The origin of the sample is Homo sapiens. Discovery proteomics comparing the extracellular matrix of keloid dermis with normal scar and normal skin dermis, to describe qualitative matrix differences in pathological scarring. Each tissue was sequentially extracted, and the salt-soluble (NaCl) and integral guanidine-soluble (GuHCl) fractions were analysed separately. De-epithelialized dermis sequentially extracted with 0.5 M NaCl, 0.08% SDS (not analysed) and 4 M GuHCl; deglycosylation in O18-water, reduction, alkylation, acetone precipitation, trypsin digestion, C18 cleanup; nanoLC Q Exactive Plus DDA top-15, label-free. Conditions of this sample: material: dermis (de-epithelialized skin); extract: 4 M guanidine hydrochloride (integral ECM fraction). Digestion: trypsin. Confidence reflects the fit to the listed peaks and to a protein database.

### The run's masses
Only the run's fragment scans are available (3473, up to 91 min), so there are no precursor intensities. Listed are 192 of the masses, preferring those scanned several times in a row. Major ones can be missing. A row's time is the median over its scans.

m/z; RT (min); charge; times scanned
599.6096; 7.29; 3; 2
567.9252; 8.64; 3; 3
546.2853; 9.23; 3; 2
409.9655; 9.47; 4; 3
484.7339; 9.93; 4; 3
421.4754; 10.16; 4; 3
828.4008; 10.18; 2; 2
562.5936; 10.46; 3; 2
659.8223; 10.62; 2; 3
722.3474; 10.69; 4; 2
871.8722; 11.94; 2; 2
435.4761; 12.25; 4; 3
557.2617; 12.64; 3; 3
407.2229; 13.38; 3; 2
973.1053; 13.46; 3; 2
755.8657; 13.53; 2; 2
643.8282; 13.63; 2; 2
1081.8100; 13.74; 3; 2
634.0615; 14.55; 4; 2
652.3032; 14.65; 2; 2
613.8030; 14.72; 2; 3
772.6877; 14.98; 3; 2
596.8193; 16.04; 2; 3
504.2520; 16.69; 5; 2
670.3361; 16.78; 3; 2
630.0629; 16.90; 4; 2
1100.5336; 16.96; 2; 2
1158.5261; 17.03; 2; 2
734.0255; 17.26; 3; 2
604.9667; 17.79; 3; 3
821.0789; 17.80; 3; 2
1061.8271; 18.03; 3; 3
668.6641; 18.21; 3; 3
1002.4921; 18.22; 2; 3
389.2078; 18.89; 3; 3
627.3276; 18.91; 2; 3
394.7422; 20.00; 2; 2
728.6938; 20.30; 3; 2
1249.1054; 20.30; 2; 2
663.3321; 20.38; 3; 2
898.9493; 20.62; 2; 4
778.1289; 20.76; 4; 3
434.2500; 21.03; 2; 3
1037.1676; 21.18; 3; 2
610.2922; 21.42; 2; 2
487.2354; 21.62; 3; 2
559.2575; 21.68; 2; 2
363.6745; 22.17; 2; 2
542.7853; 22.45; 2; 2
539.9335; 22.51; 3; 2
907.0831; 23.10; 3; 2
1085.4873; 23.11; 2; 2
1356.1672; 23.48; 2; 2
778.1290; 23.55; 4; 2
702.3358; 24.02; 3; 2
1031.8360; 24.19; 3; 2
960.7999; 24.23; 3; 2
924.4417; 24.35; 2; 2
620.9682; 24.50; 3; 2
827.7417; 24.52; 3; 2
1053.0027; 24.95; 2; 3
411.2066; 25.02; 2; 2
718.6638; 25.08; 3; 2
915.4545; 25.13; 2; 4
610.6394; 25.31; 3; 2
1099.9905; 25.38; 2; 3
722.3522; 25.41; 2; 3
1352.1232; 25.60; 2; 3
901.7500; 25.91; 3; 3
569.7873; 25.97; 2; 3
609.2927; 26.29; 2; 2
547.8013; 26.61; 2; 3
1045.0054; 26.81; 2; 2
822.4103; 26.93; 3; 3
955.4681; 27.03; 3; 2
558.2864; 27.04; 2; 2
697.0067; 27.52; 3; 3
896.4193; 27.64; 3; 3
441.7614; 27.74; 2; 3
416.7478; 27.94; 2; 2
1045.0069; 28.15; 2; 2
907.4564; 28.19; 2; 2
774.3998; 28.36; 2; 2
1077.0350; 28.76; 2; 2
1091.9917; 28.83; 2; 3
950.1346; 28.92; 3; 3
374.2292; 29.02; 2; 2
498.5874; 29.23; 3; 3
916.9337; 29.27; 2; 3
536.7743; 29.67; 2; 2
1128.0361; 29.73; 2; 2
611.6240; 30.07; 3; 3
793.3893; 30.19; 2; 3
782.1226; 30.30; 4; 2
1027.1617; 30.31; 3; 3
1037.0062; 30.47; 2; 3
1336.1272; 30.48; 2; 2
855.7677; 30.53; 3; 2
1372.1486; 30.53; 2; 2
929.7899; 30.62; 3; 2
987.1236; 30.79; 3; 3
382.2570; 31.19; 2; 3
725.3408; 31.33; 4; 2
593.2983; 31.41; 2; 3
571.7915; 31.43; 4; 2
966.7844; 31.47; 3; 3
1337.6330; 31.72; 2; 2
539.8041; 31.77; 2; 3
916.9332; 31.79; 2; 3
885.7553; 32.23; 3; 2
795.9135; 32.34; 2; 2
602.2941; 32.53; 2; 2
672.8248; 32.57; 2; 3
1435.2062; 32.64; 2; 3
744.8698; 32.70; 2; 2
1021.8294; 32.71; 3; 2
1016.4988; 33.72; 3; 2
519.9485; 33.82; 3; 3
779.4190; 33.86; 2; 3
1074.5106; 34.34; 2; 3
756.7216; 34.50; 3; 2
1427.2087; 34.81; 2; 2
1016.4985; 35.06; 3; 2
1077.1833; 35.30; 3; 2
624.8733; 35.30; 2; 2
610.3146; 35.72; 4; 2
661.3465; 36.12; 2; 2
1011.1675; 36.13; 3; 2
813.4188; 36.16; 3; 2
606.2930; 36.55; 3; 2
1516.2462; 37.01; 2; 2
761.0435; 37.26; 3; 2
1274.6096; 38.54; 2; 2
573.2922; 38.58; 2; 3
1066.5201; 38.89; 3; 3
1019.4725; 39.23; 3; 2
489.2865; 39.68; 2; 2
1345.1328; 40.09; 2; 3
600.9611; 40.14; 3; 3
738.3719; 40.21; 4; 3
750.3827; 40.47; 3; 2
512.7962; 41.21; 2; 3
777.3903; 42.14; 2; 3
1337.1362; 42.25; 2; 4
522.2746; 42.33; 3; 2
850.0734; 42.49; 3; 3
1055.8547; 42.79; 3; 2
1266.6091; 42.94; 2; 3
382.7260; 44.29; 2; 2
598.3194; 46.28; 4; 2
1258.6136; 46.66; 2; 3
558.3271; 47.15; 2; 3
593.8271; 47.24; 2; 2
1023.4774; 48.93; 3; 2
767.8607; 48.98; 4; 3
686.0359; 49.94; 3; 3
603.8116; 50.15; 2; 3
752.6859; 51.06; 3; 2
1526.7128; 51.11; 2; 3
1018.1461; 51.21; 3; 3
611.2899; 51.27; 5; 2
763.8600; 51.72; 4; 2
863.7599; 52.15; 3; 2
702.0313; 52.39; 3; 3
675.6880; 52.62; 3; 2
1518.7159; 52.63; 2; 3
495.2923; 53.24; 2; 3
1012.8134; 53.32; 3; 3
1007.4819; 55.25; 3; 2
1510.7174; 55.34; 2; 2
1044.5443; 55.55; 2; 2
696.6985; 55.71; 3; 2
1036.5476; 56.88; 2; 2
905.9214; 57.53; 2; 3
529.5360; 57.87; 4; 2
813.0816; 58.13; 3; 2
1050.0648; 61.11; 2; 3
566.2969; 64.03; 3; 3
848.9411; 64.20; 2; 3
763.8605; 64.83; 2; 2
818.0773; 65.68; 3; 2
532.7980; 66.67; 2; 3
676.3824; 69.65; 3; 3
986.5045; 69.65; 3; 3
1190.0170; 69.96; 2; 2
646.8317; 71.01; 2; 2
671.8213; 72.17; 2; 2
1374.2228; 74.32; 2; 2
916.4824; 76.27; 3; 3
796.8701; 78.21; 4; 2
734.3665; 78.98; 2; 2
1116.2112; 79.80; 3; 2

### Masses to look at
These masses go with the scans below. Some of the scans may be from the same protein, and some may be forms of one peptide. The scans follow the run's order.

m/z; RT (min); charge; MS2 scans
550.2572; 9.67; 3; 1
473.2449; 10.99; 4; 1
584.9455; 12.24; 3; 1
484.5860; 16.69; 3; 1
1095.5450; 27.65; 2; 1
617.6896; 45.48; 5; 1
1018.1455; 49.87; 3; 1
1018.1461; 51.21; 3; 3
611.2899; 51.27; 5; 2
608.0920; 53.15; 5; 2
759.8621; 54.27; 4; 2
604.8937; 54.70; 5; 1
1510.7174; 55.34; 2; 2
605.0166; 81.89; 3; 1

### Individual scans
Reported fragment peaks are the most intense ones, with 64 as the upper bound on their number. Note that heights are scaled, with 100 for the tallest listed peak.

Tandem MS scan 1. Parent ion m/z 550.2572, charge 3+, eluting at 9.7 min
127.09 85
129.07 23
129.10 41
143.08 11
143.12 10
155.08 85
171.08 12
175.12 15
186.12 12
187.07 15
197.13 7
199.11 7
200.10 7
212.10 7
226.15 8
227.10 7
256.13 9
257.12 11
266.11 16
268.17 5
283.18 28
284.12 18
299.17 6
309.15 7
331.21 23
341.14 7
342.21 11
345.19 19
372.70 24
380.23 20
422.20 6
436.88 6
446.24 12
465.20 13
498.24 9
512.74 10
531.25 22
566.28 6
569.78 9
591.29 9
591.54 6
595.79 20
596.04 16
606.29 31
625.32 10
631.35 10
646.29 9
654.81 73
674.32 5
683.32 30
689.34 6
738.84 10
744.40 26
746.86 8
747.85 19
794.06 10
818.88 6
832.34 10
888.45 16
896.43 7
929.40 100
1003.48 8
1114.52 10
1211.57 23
Assignments: 175.12 is y1, 345.19 is y3, 531.25 is y5, 646.29 is y6, 832.34 is y8, 929.40 is y9, 465.20 is y9^2, 1114.52 is y11, 1211.57 is y12, 606.29 is y12^2, 654.81 is y13^2, 683.32 is y14^2, 747.85 is y15^2, 155.08 is b2, 284.12 is b3, 341.14 is b4, 1003.48 is b11, 257.12 is y5-18^2, 674.32 is y14-18^2, 738.84 is y15-18^2, 266.11 is b3-18, 127.09 is a2, 256.13 is a3, 143.08 is P(+15.99)G-28 internal, 171.08 is P(+15.99)G internal, 186.12 is GK internal, 187.07 is EG internal, 199.11 is PE-28 internal, 226.15 is KP internal, 227.10 is PE internal, 283.18 is PGK internal, 309.15 is GPPG internal, 380.23 is PPGK internal
Peptide: GPEGPPGKPGEDGEP(+15.99)GR
Chance of being right: 75%

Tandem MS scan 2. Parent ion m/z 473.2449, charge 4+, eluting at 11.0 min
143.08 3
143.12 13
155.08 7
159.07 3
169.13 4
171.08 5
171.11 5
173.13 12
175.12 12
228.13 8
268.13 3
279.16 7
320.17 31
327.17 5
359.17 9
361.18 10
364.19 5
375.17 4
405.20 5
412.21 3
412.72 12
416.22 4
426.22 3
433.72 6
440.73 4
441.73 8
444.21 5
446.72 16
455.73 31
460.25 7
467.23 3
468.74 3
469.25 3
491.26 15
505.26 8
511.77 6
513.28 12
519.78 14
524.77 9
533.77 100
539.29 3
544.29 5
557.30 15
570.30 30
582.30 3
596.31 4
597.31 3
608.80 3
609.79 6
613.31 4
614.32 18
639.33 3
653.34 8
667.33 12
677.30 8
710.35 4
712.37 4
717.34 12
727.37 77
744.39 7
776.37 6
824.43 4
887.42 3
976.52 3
Assignments: 175.12 is y1, 361.18 is y3, 460.25 is y4, 557.30 is y5, 279.16 is y5^2, 614.32 is y6, 727.37 is y7, 364.19 is y7^2, 824.43 is y8, 412.72 is y8^2, 639.33 is b6, 320.17 is b6^2, 405.20 is b8^2, 455.73 is b9^2, 505.26 is b10^2, 533.77 is b11^2, 582.30 is b12^2, 426.22 is b13^3, 667.33 is b14^2, 539.29 is y5-18, 596.31 is y6-18, 710.35 is y7-17, 446.72 is b9-18^2, 524.77 is b11-18^2, 468.74 is p-18^4, 143.08 is P(+15.99)G-28 internal, 155.08 is GP internal, 159.07 is GT internal, 171.08 is P(+15.99)G internal, 268.13 is GPP(+15.99) internal
Peptide: RGPRGDP(+15.99)GTVGPP(+15.99)GPVGER
Chance of being right: 75%

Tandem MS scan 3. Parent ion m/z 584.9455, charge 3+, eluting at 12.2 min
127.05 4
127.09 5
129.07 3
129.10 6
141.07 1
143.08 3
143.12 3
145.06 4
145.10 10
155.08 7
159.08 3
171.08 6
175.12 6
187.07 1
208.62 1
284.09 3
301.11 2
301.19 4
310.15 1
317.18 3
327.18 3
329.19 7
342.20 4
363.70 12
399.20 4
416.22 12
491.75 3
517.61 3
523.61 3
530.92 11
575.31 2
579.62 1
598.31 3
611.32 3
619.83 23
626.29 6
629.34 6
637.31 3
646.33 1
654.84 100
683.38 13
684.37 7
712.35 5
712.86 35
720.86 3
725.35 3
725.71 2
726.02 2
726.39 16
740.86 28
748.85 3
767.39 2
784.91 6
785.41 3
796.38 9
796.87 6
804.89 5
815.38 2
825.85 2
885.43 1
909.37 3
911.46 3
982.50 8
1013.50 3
Assignments: 175.12 is y1, 416.22 is y4, 208.62 is y4^2, 683.38 is y7, 342.20 is y7^2, 982.50 is y10, 491.75 is y10^2, 598.31 is y12^2, 654.84 is y13^2, 712.35 is y14^2, 740.86 is y15^2, 804.89 is y16^2, 145.06 is b2, 399.20 is y4-17, 646.33 is y13-17^2, 796.38 is y16-17^2, 127.05 is b2-18, 127.09 is PG-28 internal, 129.07 is GA internal, 143.08 is P(+15.99)G-28 internal, 155.08 is PG internal, 159.08 is GE-28 internal, 171.08 is P(+15.99)G internal, 187.07 is GE internal, 301.11 is QGD internal, 327.18 is P(+15.99)GR internal, 626.29 is P(+15.99)GRP(+15.99)GE internal
Peptide: GSQGDP(+15.99)GRP(+15.99)GEPGLP(+15.99)GAR
Chance of being right: 75%

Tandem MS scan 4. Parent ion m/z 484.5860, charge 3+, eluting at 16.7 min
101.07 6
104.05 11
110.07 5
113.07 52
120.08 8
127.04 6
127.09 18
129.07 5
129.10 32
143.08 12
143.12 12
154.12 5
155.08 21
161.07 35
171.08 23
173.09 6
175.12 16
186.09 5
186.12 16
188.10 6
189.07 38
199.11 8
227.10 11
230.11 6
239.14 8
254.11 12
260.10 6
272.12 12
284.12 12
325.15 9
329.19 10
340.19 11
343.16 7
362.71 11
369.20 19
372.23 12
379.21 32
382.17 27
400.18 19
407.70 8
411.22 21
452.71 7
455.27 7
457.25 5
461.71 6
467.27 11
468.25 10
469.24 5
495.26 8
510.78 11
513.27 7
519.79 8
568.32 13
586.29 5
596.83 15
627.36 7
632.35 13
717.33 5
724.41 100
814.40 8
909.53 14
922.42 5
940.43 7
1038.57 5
Assignments: 175.12 is y1, 329.19 is y3, 457.25 is y4, 627.36 is y6, 724.41 is y7, 362.71 is y7^2, 909.53 is y9, 455.27 is y9^2, 1038.57 is y10, 519.79 is y10^2, 568.32 is y11^2, 596.83 is y12^2, 632.35 is y13^2, 189.07 is b2, 260.10 is b3, 510.78 is y10-18^2, 161.07 is a2, 284.12 is GPE internal, 101.07 is Imm-Q, 104.05 is Imm-M
Peptide: GMAGPEGKPGLQGPR
Chance of being right: 99%

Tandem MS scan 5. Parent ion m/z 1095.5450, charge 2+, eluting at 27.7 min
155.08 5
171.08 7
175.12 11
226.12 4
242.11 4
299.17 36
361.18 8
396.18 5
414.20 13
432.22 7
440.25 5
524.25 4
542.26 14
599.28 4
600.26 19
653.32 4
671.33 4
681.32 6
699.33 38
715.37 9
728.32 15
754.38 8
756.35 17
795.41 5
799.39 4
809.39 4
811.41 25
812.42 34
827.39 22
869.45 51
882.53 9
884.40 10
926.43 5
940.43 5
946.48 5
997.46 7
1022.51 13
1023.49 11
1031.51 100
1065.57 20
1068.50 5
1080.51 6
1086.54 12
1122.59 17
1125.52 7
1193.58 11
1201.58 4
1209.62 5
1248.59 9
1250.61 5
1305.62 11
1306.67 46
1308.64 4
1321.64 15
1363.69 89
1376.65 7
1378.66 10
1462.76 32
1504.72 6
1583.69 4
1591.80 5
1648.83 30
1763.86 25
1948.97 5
Assignments: 175.12 is y1, 361.18 is y3, 432.22 is y4, 715.37 is y7, 812.42 is y8, 869.45 is y9, 1065.57 is y11, 1122.59 is y12, 1209.62 is y13, 1306.67 is y14, 1363.69 is y15, 1462.76 is y16, 1591.80 is y17, 1648.83 is y18, 1763.86 is y19, 946.48 is y20^2, 1948.97 is y21, 1031.51 is y22^2, 242.11 is b3, 542.26 is b6, 599.28 is b7, 728.32 is b8, 827.39 is b9, 884.40 is b10, 1068.50 is b12, 1125.52 is b13, 1321.64 is b15, 1378.66 is b16, 795.41 is y8-17, 1022.51 is y22-18^2, 524.25 is b6-18, 681.32 is b16-17^2, 799.39 is a9, 1086.54 is p-18^2, 155.08 is GP internal, 171.08 is P(+15.99)G internal, 299.17 is P(+15.99)GK internal, 414.20 is P(+15.99)GKD internal, 600.26 is P(+15.99)GKDGE internal
Peptide: GAP(+15.99)GKDGEVGPSGPVGPP(+15.99)GLAGER
Chance of being right: 70%

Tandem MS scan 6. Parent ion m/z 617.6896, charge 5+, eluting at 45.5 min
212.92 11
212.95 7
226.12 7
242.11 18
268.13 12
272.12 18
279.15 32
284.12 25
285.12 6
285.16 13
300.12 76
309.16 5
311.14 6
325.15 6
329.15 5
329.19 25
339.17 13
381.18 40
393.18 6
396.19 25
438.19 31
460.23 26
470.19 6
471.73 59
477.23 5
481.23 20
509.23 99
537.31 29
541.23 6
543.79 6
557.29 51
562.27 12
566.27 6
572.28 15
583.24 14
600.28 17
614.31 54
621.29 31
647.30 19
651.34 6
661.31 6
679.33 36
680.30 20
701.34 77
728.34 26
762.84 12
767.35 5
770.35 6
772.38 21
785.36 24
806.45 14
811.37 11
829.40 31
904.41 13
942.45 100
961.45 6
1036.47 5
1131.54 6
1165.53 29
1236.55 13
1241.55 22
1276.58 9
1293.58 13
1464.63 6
Assignments: 329.19 is y3, 460.23 is y4, 557.29 is y5, 279.15 is y5^2, 614.31 is y6, 701.34 is y7, 772.38 is y8, 829.40 is y9, 942.45 is y10, 471.73 is y10^2, 1241.55 is y13, 621.29 is y13^2, 762.84 is y16^2, 811.37 is y17^2, 679.33 is b8, 1131.54 is b13, 226.12 is PQ internal, 242.11 is P(+15.99)GA internal, 268.13 is P(+15.99)GP internal, 284.12 is PGE internal, 300.12 is GEP(+15.99) internal, 309.16 is GPPG internal, 325.15 is GPP(+15.99)G internal, 339.17 is PP(+15.99)GA internal, 381.18 is P(+15.99)GPP(+15.99) internal, 396.19 is P(+15.99)GPQ internal, 470.19 is P(+15.99)GEP(+15.99)G internal, 509.23 is P(+15.99)GPP(+15.99)GA internal, 541.23 is P(+15.99)GEP(+15.99)GA internal, 600.28 is P(+15.99)GPQGF internal
Peptide: GLP(+15.99)GPP(+15.99)GAP(+15.99)GPQGFQGPPGEP(+15.99)GEP(+15.99)GASGPMGPR
Chance of being right: 35%

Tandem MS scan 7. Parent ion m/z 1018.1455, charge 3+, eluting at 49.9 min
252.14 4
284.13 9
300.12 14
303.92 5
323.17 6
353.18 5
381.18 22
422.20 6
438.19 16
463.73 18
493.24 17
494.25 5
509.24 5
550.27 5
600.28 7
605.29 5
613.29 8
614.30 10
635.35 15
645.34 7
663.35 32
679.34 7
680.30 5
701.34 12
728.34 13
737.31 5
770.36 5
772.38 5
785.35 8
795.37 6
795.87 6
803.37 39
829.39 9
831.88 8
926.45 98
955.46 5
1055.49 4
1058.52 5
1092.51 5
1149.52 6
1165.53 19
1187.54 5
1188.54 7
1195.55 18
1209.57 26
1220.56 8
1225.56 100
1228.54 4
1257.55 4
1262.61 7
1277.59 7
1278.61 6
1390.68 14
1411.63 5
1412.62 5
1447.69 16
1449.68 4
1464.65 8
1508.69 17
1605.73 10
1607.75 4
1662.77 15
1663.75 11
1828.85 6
Assignments: 614.30 is y6, 701.34 is y7, 772.38 is y8, 829.39 is y9, 926.45 is y10, 463.73 is y10^2, 1055.49 is y11, 1225.56 is y13, 613.29 is y13^2, 1411.63 is y15, 1508.69 is y16, 1605.73 is y17, 803.37 is y17^2, 1662.77 is y18, 831.88 is y18^2, 1195.55 is y25^2, 663.35 is b8, 1058.52 is b12, 1262.61 is b14, 1390.68 is b15, 1447.69 is b16, 323.17 is b4-18, 645.34 is b8-18, 635.35 is a8, 252.14 is GPP internal, 284.13 is PGE internal, 300.12 is GEP(+15.99) internal, 381.18 is PPGE internal, 422.20 is P(+15.99)GPPG internal, 600.28 is P(+15.99)GPQGF internal, 1412.62 is y15 iso1
Peptide: GLP(+15.99)GPPGAP(+15.99)GPQGFQGPPGEP(+15.99)GEPGASGPMGPR
Chance of being right: 30%
Also possible: GLPGPP(+15.99)GAP(+15.99)GPQGFQGPPGEP(+15.99)GEPGASGPMGPR (prob. 5%)

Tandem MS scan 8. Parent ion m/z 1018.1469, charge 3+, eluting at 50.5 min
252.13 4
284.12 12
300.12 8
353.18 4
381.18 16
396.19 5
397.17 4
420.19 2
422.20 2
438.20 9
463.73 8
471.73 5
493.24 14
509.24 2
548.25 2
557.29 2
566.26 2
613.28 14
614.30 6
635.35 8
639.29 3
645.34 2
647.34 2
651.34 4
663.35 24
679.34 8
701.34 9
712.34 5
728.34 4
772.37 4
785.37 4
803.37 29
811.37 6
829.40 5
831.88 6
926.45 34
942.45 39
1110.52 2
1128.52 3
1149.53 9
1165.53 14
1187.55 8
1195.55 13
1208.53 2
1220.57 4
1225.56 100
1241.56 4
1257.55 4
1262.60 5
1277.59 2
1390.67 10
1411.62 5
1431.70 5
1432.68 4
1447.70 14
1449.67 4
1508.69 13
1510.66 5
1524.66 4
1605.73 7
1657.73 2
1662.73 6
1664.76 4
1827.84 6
Assignments: 557.29 is y5, 614.30 is y6, 701.34 is y7, 772.37 is y8, 829.40 is y9, 942.45 is y10, 471.73 is y10^2, 1128.52 is y12, 1225.56 is y13, 613.28 is y13^2, 1411.62 is y15, 1508.69 is y16, 1605.73 is y17, 803.37 is y17^2, 1662.73 is y18, 831.88 is y18^2, 1110.52 is y23^2, 1195.55 is y25^2, 663.35 is b8, 1262.60 is b14, 1390.67 is b15, 1447.70 is b16, 1827.84 is b20, 1208.53 is y13-17, 1432.68 is y31-18^2, 645.34 is b8-18, 635.35 is a8, 252.13 is GPP internal, 284.12 is PGE internal, 300.12 is GEP(+15.99) internal, 381.18 is PPGE internal, 396.19 is P(+15.99)GPQ internal, 397.17 is PGEP(+15.99) internal, 422.20 is P(+15.99)GPPG internal, 438.20 is PGEPG internal, 493.24 is P(+15.99)GPPGA internal
Peptide: GLP(+15.99)GPPGAP(+15.99)GPQGFQGPPGEPGEP(+15.99)GASGPMGPR
Chance of being right: 15%
Also possible: GLPGPP(+15.99)GAP(+15.99)GPQGFQGPPGEPGEP(+15.99)GASGPMGPR (prob. 15%)

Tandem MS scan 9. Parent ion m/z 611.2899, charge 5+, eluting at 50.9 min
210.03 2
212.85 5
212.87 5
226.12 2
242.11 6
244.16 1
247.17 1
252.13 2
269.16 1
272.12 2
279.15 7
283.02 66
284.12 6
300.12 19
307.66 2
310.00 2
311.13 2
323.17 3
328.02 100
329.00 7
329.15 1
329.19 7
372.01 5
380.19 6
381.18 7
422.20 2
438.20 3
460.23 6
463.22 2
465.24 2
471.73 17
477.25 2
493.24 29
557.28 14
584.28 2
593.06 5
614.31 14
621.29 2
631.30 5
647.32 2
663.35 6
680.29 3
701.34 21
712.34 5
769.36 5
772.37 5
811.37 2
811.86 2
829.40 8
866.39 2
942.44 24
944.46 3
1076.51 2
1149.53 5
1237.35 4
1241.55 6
Assignments: 329.19 is y3, 460.23 is y4, 557.28 is y5, 279.15 is y5^2, 614.31 is y6, 307.66 is y6^2, 701.34 is y7, 772.37 is y8, 829.40 is y9, 942.44 is y10, 471.73 is y10^2, 1241.55 is y13, 621.29 is y13^2, 811.37 is y17^2, 663.35 is b8, 323.17 is b4-18, 226.12 is PGA internal, 242.11 is P(+15.99)GA internal, 252.13 is GPP internal, 284.12 is PGE internal, 300.12 is GEP(+15.99) internal, 329.15 is P(+15.99)GAS internal, 380.19 is PGPQ internal, 422.20 is P(+15.99)GPPG internal, 477.25 is PPGAPG internal, 493.24 is P(+15.99)GPPGA internal, 584.28 is PGPQGF internal
Peptide: GLP(+15.99)GPPGAPGPQGFQGPPGEP(+15.99)GEP(+15.99)GASGPMGPR
Chance of being right: 30%
Also possible: GLPGPP(+15.99)GAPGPQGFQGPPGEP(+15.99)GEP(+15.99)GASGPMGPR (prob. 5%)

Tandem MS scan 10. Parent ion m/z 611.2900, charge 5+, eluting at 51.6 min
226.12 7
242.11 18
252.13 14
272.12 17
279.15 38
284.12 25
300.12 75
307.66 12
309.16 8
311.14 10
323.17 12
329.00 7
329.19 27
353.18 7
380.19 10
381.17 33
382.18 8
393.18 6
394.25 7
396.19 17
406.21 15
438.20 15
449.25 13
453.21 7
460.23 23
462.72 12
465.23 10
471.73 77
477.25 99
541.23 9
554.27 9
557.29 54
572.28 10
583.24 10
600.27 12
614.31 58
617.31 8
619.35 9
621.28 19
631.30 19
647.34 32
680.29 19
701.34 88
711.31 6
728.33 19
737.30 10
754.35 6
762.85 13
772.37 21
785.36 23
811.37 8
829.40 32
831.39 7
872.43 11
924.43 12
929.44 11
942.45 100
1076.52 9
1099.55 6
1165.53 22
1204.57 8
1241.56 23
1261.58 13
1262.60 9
Assignments: 329.19 is y3, 460.23 is y4, 557.29 is y5, 279.15 is y5^2, 614.31 is y6, 307.66 is y6^2, 701.34 is y7, 772.37 is y8, 829.40 is y9, 942.45 is y10, 471.73 is y10^2, 1241.56 is y13, 621.28 is y13^2, 762.85 is y16^2, 811.37 is y17^2, 1099.55 is b13, 924.43 is y10-18, 462.72 is y10-18^2, 323.17 is b4-18, 226.12 is PQ internal, 242.11 is P(+15.99)GA internal, 252.13 is GPP internal, 284.12 is PGE internal, 300.12 is GEP(+15.99) internal, 309.16 is GPPG internal, 380.19 is PGPQ internal, 381.17 is PPGE internal, 477.25 is PPGAPG internal, 541.23 is P(+15.99)GEP(+15.99)GA internal, 583.24 is PGEP(+15.99)GE internal
Peptide: GLP(+15.99)GPPGAPGPQGFQGPPGEP(+15.99)GEP(+15.99)GASGPMGPR
Chance of being right: 20%
Also possible: GLPGPPGAP(+15.99)GPQGFQGPPGEP(+15.99)GEP(+15.99)GASGPMGPR (prob. 5%); GLPGPP(+15.99)GAPGPQGFQGPPGEP(+15.99)GEP(+15.99)GASGPMGPR (prob. 5%)

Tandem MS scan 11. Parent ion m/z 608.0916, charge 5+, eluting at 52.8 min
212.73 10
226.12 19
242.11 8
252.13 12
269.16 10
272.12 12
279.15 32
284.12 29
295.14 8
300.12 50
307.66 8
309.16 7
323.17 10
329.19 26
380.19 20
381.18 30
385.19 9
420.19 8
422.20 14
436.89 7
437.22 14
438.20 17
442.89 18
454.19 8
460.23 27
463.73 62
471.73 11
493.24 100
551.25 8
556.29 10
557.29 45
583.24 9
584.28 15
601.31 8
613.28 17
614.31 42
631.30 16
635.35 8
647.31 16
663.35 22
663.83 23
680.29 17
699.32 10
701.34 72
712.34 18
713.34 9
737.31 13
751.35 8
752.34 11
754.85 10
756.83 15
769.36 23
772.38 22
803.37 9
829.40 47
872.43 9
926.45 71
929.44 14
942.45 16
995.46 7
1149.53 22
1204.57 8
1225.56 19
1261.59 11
Assignments: 329.19 is y3, 460.23 is y4, 557.29 is y5, 279.15 is y5^2, 614.31 is y6, 307.66 is y6^2, 701.34 is y7, 772.38 is y8, 829.40 is y9, 926.45 is y10, 463.73 is y10^2, 1225.56 is y13, 613.28 is y13^2, 754.85 is y16^2, 803.37 is y17^2, 663.35 is b8, 323.17 is b4-18, 635.35 is a8, 226.12 is PQ internal, 242.11 is SGP internal, 252.13 is GPP internal, 284.12 is PGE internal, 300.12 is GEP(+15.99) internal, 309.16 is GPPG internal, 380.19 is PGPQ internal, 381.18 is PPGE internal, 437.22 is PGPQG internal, 454.19 is PGEP(+15.99)G internal, 493.24 is P(+15.99)GPPGA internal, 583.24 is PGEP(+15.99)GE internal, 584.28 is PGPQGF internal
Peptide: GLP(+15.99)GPPGAPGPQGFQGPPGEP(+15.99)GEPGASGPMGPR
Chance of being right: 30%
Also possible: GLPGPP(+15.99)GAPGPQGFQGPPGEP(+15.99)GEPGASGPMGPR (prob. 5%)

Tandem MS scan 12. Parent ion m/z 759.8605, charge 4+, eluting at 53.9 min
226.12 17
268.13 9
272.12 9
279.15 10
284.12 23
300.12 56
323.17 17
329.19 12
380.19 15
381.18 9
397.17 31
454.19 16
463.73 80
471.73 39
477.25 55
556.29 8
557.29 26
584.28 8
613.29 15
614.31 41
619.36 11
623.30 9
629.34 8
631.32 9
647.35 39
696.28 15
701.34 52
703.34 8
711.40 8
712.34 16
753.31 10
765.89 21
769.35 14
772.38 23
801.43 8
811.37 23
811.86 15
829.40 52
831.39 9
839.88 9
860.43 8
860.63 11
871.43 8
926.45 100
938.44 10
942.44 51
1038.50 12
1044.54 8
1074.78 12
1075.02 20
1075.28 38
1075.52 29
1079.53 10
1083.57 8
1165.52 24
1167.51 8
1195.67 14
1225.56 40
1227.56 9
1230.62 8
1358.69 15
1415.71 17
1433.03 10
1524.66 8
Assignments: 329.19 is y3, 557.29 is y5, 279.15 is y5^2, 614.31 is y6, 701.34 is y7, 772.38 is y8, 829.40 is y9, 926.45 is y10, 463.73 is y10^2, 1225.56 is y13, 613.29 is y13^2, 1524.66 is y16, 811.37 is y17^2, 839.88 is y18^2, 647.35 is b8, 801.43 is b10, 1083.57 is b13, 1230.62 is b14, 1358.69 is b15, 1415.71 is b16, 629.34 is b8-18, 619.36 is a8, 226.12 is PQ internal, 268.13 is GPP(+15.99) internal, 284.12 is GEP internal, 300.12 is P(+15.99)GE internal, 323.17 is PPGA internal, 380.19 is PGPQ internal, 397.17 is PP(+15.99)GE internal, 454.19 is P(+15.99)GEPG internal, 477.25 is PGPPGA internal, 584.28 is PGPQGF internal
Peptide: GLPGPPGAPGPQGFQGPP(+15.99)GEP(+15.99)GEPGASGPMGPR
Chance of being right: 20%
Also possible: GLPGPPGAPGPQGFQGPP(+15.99)GEPGEP(+15.99)GASGPMGPR (prob. 15%)

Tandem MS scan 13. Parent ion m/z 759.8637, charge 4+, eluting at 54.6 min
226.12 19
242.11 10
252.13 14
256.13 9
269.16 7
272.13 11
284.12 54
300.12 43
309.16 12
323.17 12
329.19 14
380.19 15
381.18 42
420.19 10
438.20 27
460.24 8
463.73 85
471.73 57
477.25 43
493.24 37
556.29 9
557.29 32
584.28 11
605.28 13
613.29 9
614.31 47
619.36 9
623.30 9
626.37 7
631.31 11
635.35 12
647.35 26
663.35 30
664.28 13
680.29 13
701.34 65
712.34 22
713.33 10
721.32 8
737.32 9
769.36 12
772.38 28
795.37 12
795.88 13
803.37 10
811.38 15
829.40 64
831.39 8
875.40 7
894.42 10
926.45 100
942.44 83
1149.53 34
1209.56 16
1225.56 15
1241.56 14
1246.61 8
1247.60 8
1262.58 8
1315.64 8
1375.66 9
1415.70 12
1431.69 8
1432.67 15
Assignments: -
Peptide: none found

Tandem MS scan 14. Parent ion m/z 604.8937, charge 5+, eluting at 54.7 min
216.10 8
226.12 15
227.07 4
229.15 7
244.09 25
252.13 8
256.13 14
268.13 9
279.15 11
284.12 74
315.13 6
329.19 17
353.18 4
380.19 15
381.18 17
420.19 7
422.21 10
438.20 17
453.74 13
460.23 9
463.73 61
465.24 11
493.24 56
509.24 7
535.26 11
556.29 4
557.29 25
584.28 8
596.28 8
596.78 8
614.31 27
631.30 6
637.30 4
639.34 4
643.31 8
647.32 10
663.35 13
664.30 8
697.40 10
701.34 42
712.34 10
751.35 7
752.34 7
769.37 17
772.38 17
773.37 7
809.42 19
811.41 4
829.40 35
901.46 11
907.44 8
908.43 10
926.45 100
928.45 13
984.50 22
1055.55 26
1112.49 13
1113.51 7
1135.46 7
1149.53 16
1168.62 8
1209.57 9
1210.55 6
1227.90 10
Assignments: 329.19 is y3, 460.23 is y4, 557.29 is y5, 279.15 is y5^2, 614.31 is y6, 701.34 is y7, 772.38 is y8, 829.40 is y9, 926.45 is y10, 463.73 is y10^2, 1209.57 is y13, 663.35 is b8, 596.78 is y13-17^2, 216.10 is GAS internal, 226.12 is PGA internal, 252.13 is GPP internal, 268.13 is P(+15.99)GP internal, 284.12 is PGE internal, 380.19 is PGPQ internal, 381.18 is PPGE internal, 422.21 is P(+15.99)GPPG internal, 438.20 is PGEPG internal, 493.24 is P(+15.99)GPPGA internal, 509.24 is PGEPGA internal, 584.28 is PGPQGF internal
Peptide: GLP(+15.99)GPPGAPGPQGFQGPPGEPGEPGASGPMGPR
Chance of being right: 15%
Also possible: GLPGPP(+15.99)GAPGPQGFQGPPGEPGEPGASGPMGPR (prob. 15%)

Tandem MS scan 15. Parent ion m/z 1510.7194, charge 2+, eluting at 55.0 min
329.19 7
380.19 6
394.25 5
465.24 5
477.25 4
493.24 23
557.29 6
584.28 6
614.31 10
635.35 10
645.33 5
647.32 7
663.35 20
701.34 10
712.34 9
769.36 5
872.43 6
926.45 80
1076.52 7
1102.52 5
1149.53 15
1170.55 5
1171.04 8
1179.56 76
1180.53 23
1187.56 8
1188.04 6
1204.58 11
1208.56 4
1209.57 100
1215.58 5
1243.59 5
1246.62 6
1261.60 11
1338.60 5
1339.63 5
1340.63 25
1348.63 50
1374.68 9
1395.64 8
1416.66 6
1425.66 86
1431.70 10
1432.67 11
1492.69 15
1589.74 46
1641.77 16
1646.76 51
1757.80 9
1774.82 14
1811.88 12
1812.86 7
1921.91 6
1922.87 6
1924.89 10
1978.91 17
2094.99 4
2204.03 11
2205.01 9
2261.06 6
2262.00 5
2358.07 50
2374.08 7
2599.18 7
Assignments: 329.19 is y3, 557.29 is y5, 614.31 is y6, 701.34 is y7, 926.45 is y10, 1209.57 is y13, 1338.60 is y14, 1395.64 is y15, 1492.69 is y16, 1589.74 is y17, 1646.76 is y18, 1774.82 is y19, 1921.91 is y20, 1978.91 is y21, 2204.03 is y23, 1102.52 is y23^2, 2261.06 is y24, 2358.07 is y25, 1179.56 is y25^2, 1243.59 is y27^2, 2599.18 is y28, 1348.63 is y29^2, 1425.66 is y31^2, 663.35 is b8, 1246.62 is b14, 1374.68 is b15, 1431.70 is b16, 1811.88 is b20, 2094.99 is b23, 1757.80 is y19-17, 1170.55 is y25-18^2, 1171.04 is y25-17^2, 1339.63 is y29-18^2, 1416.66 is y31-18^2, 645.33 is b8-18, 635.35 is a8, 380.19 is PGPQ internal, 493.24 is PGPP(+15.99)GA internal, 584.28 is PGPQGF internal
Peptide: GLPGPP(+15.99)GAPGPQGFQGPPGEPGEPGASGPMGPR
Chance of being right: 45%
Also possible: GLP(+15.99)GPPGAPGPQGFQGPPGEPGEPGASGPMGPR (prob. 25%)

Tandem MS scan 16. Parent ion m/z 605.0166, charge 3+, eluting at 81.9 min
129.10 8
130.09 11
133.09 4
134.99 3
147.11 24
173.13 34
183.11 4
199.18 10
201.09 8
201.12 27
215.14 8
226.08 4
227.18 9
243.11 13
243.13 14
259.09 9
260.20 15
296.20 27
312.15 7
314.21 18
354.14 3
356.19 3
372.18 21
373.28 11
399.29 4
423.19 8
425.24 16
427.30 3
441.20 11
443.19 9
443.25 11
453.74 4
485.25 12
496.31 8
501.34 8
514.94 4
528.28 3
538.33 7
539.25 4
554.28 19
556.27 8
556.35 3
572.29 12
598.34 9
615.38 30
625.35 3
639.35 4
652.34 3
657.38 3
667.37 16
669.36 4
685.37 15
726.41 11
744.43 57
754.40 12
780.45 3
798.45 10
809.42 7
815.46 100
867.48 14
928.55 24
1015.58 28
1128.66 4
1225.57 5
Assignments: 147.11 is y1, 260.20 is y2, 373.28 is y3, 501.34 is y4, 615.38 is y5, 744.43 is y6, 815.46 is y7, 928.55 is y8, 1015.58 is y9, 1128.66 is y10, 201.12 is b2, 314.21 is b3, 427.30 is b4, 685.37 is b6, 129.10 is y1-18, 130.09 is y1-17, 726.41 is y6-18, 183.11 is b2-18, 296.20 is b3-18, 538.33 is b5-18, 667.37 is b6-18, 780.45 is b7-18, 867.48 is b8-18, 173.13 is a2, 399.29 is a4, 657.38 is a6, 199.18 is LL-28 internal, 201.09 is AE internal, 215.14 is LE-28 internal, 227.18 is LL internal, 243.11 is NQ internal, 243.13 is LE internal, 259.09 is EE internal, 356.19 is NQL internal, 443.19 is AENQ internal, 443.25 is SLLE internal
Peptide: LSLLEELSLAENQLLK
Chance of being right: 99%

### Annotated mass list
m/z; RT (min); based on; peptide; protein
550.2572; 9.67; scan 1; GPEGPPGKPGEDGEP(+15.99)GR (uncertain); COL5A2, if the peptide is right
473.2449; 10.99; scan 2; RGPRGDP(+15.99)GTVGPP(+15.99)GPVGER (uncertain); COL5A2, if the peptide is right
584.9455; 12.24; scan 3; GSQGDP(+15.99)GRP(+15.99)GEPGLP(+15.99)GAR (uncertain); COL5A2, if the peptide is right
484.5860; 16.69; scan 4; GMAGPEGKPGLQGPR; COL7A1
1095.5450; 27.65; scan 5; GAP(+15.99)GKDGEVGPSGPVGPP(+15.99)GLAGER (uncertain); COL5A2, if the peptide is right
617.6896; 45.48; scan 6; GLP(+15.99)GPP(+15.99)GAP(+15.99)GPQGFQGPPGEP(+15.99)GEP(+15.99)GASGPMGPR (only a guess); COL1A1, if the peptide is right
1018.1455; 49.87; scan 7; GLP(+15.99)GPPGAP(+15.99)GPQGFQGPPGEP(+15.99)GEPGASGPMGPR (only a guess); COL1A1, if the peptide is right
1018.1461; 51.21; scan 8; GLP(+15.99)GPPGAP(+15.99)GPQGFQGPPGEPGEP(+15.99)GASGPMGPR (only a guess); COL1A1, if the peptide is right
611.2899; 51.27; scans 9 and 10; GLP(+15.99)GPPGAPGPQGFQGPPGEP(+15.99)GEP(+15.99)GASGPMGPR (only a guess); COL1A1, if the peptide is right
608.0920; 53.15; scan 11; GLP(+15.99)GPPGAPGPQGFQGPPGEP(+15.99)GEPGASGPMGPR (only a guess); COL1A1, if the peptide is right
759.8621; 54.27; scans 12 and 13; GLPGPPGAPGPQGFQGPP(+15.99)GEP(+15.99)GEPGASGPMGPR (only a guess); COL1A1, if the peptide is right
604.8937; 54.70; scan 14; GLP(+15.99)GPPGAPGPQGFQGPPGEPGEPGASGPMGPR (only a guess); COL1A1, if the peptide is right
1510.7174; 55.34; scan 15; GLPGPP(+15.99)GAPGPQGFQGPPGEPGEPGASGPMGPR (only a guess); COL1A1, if the peptide is right
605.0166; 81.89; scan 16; LSLLEELSLAENQLLK; OGN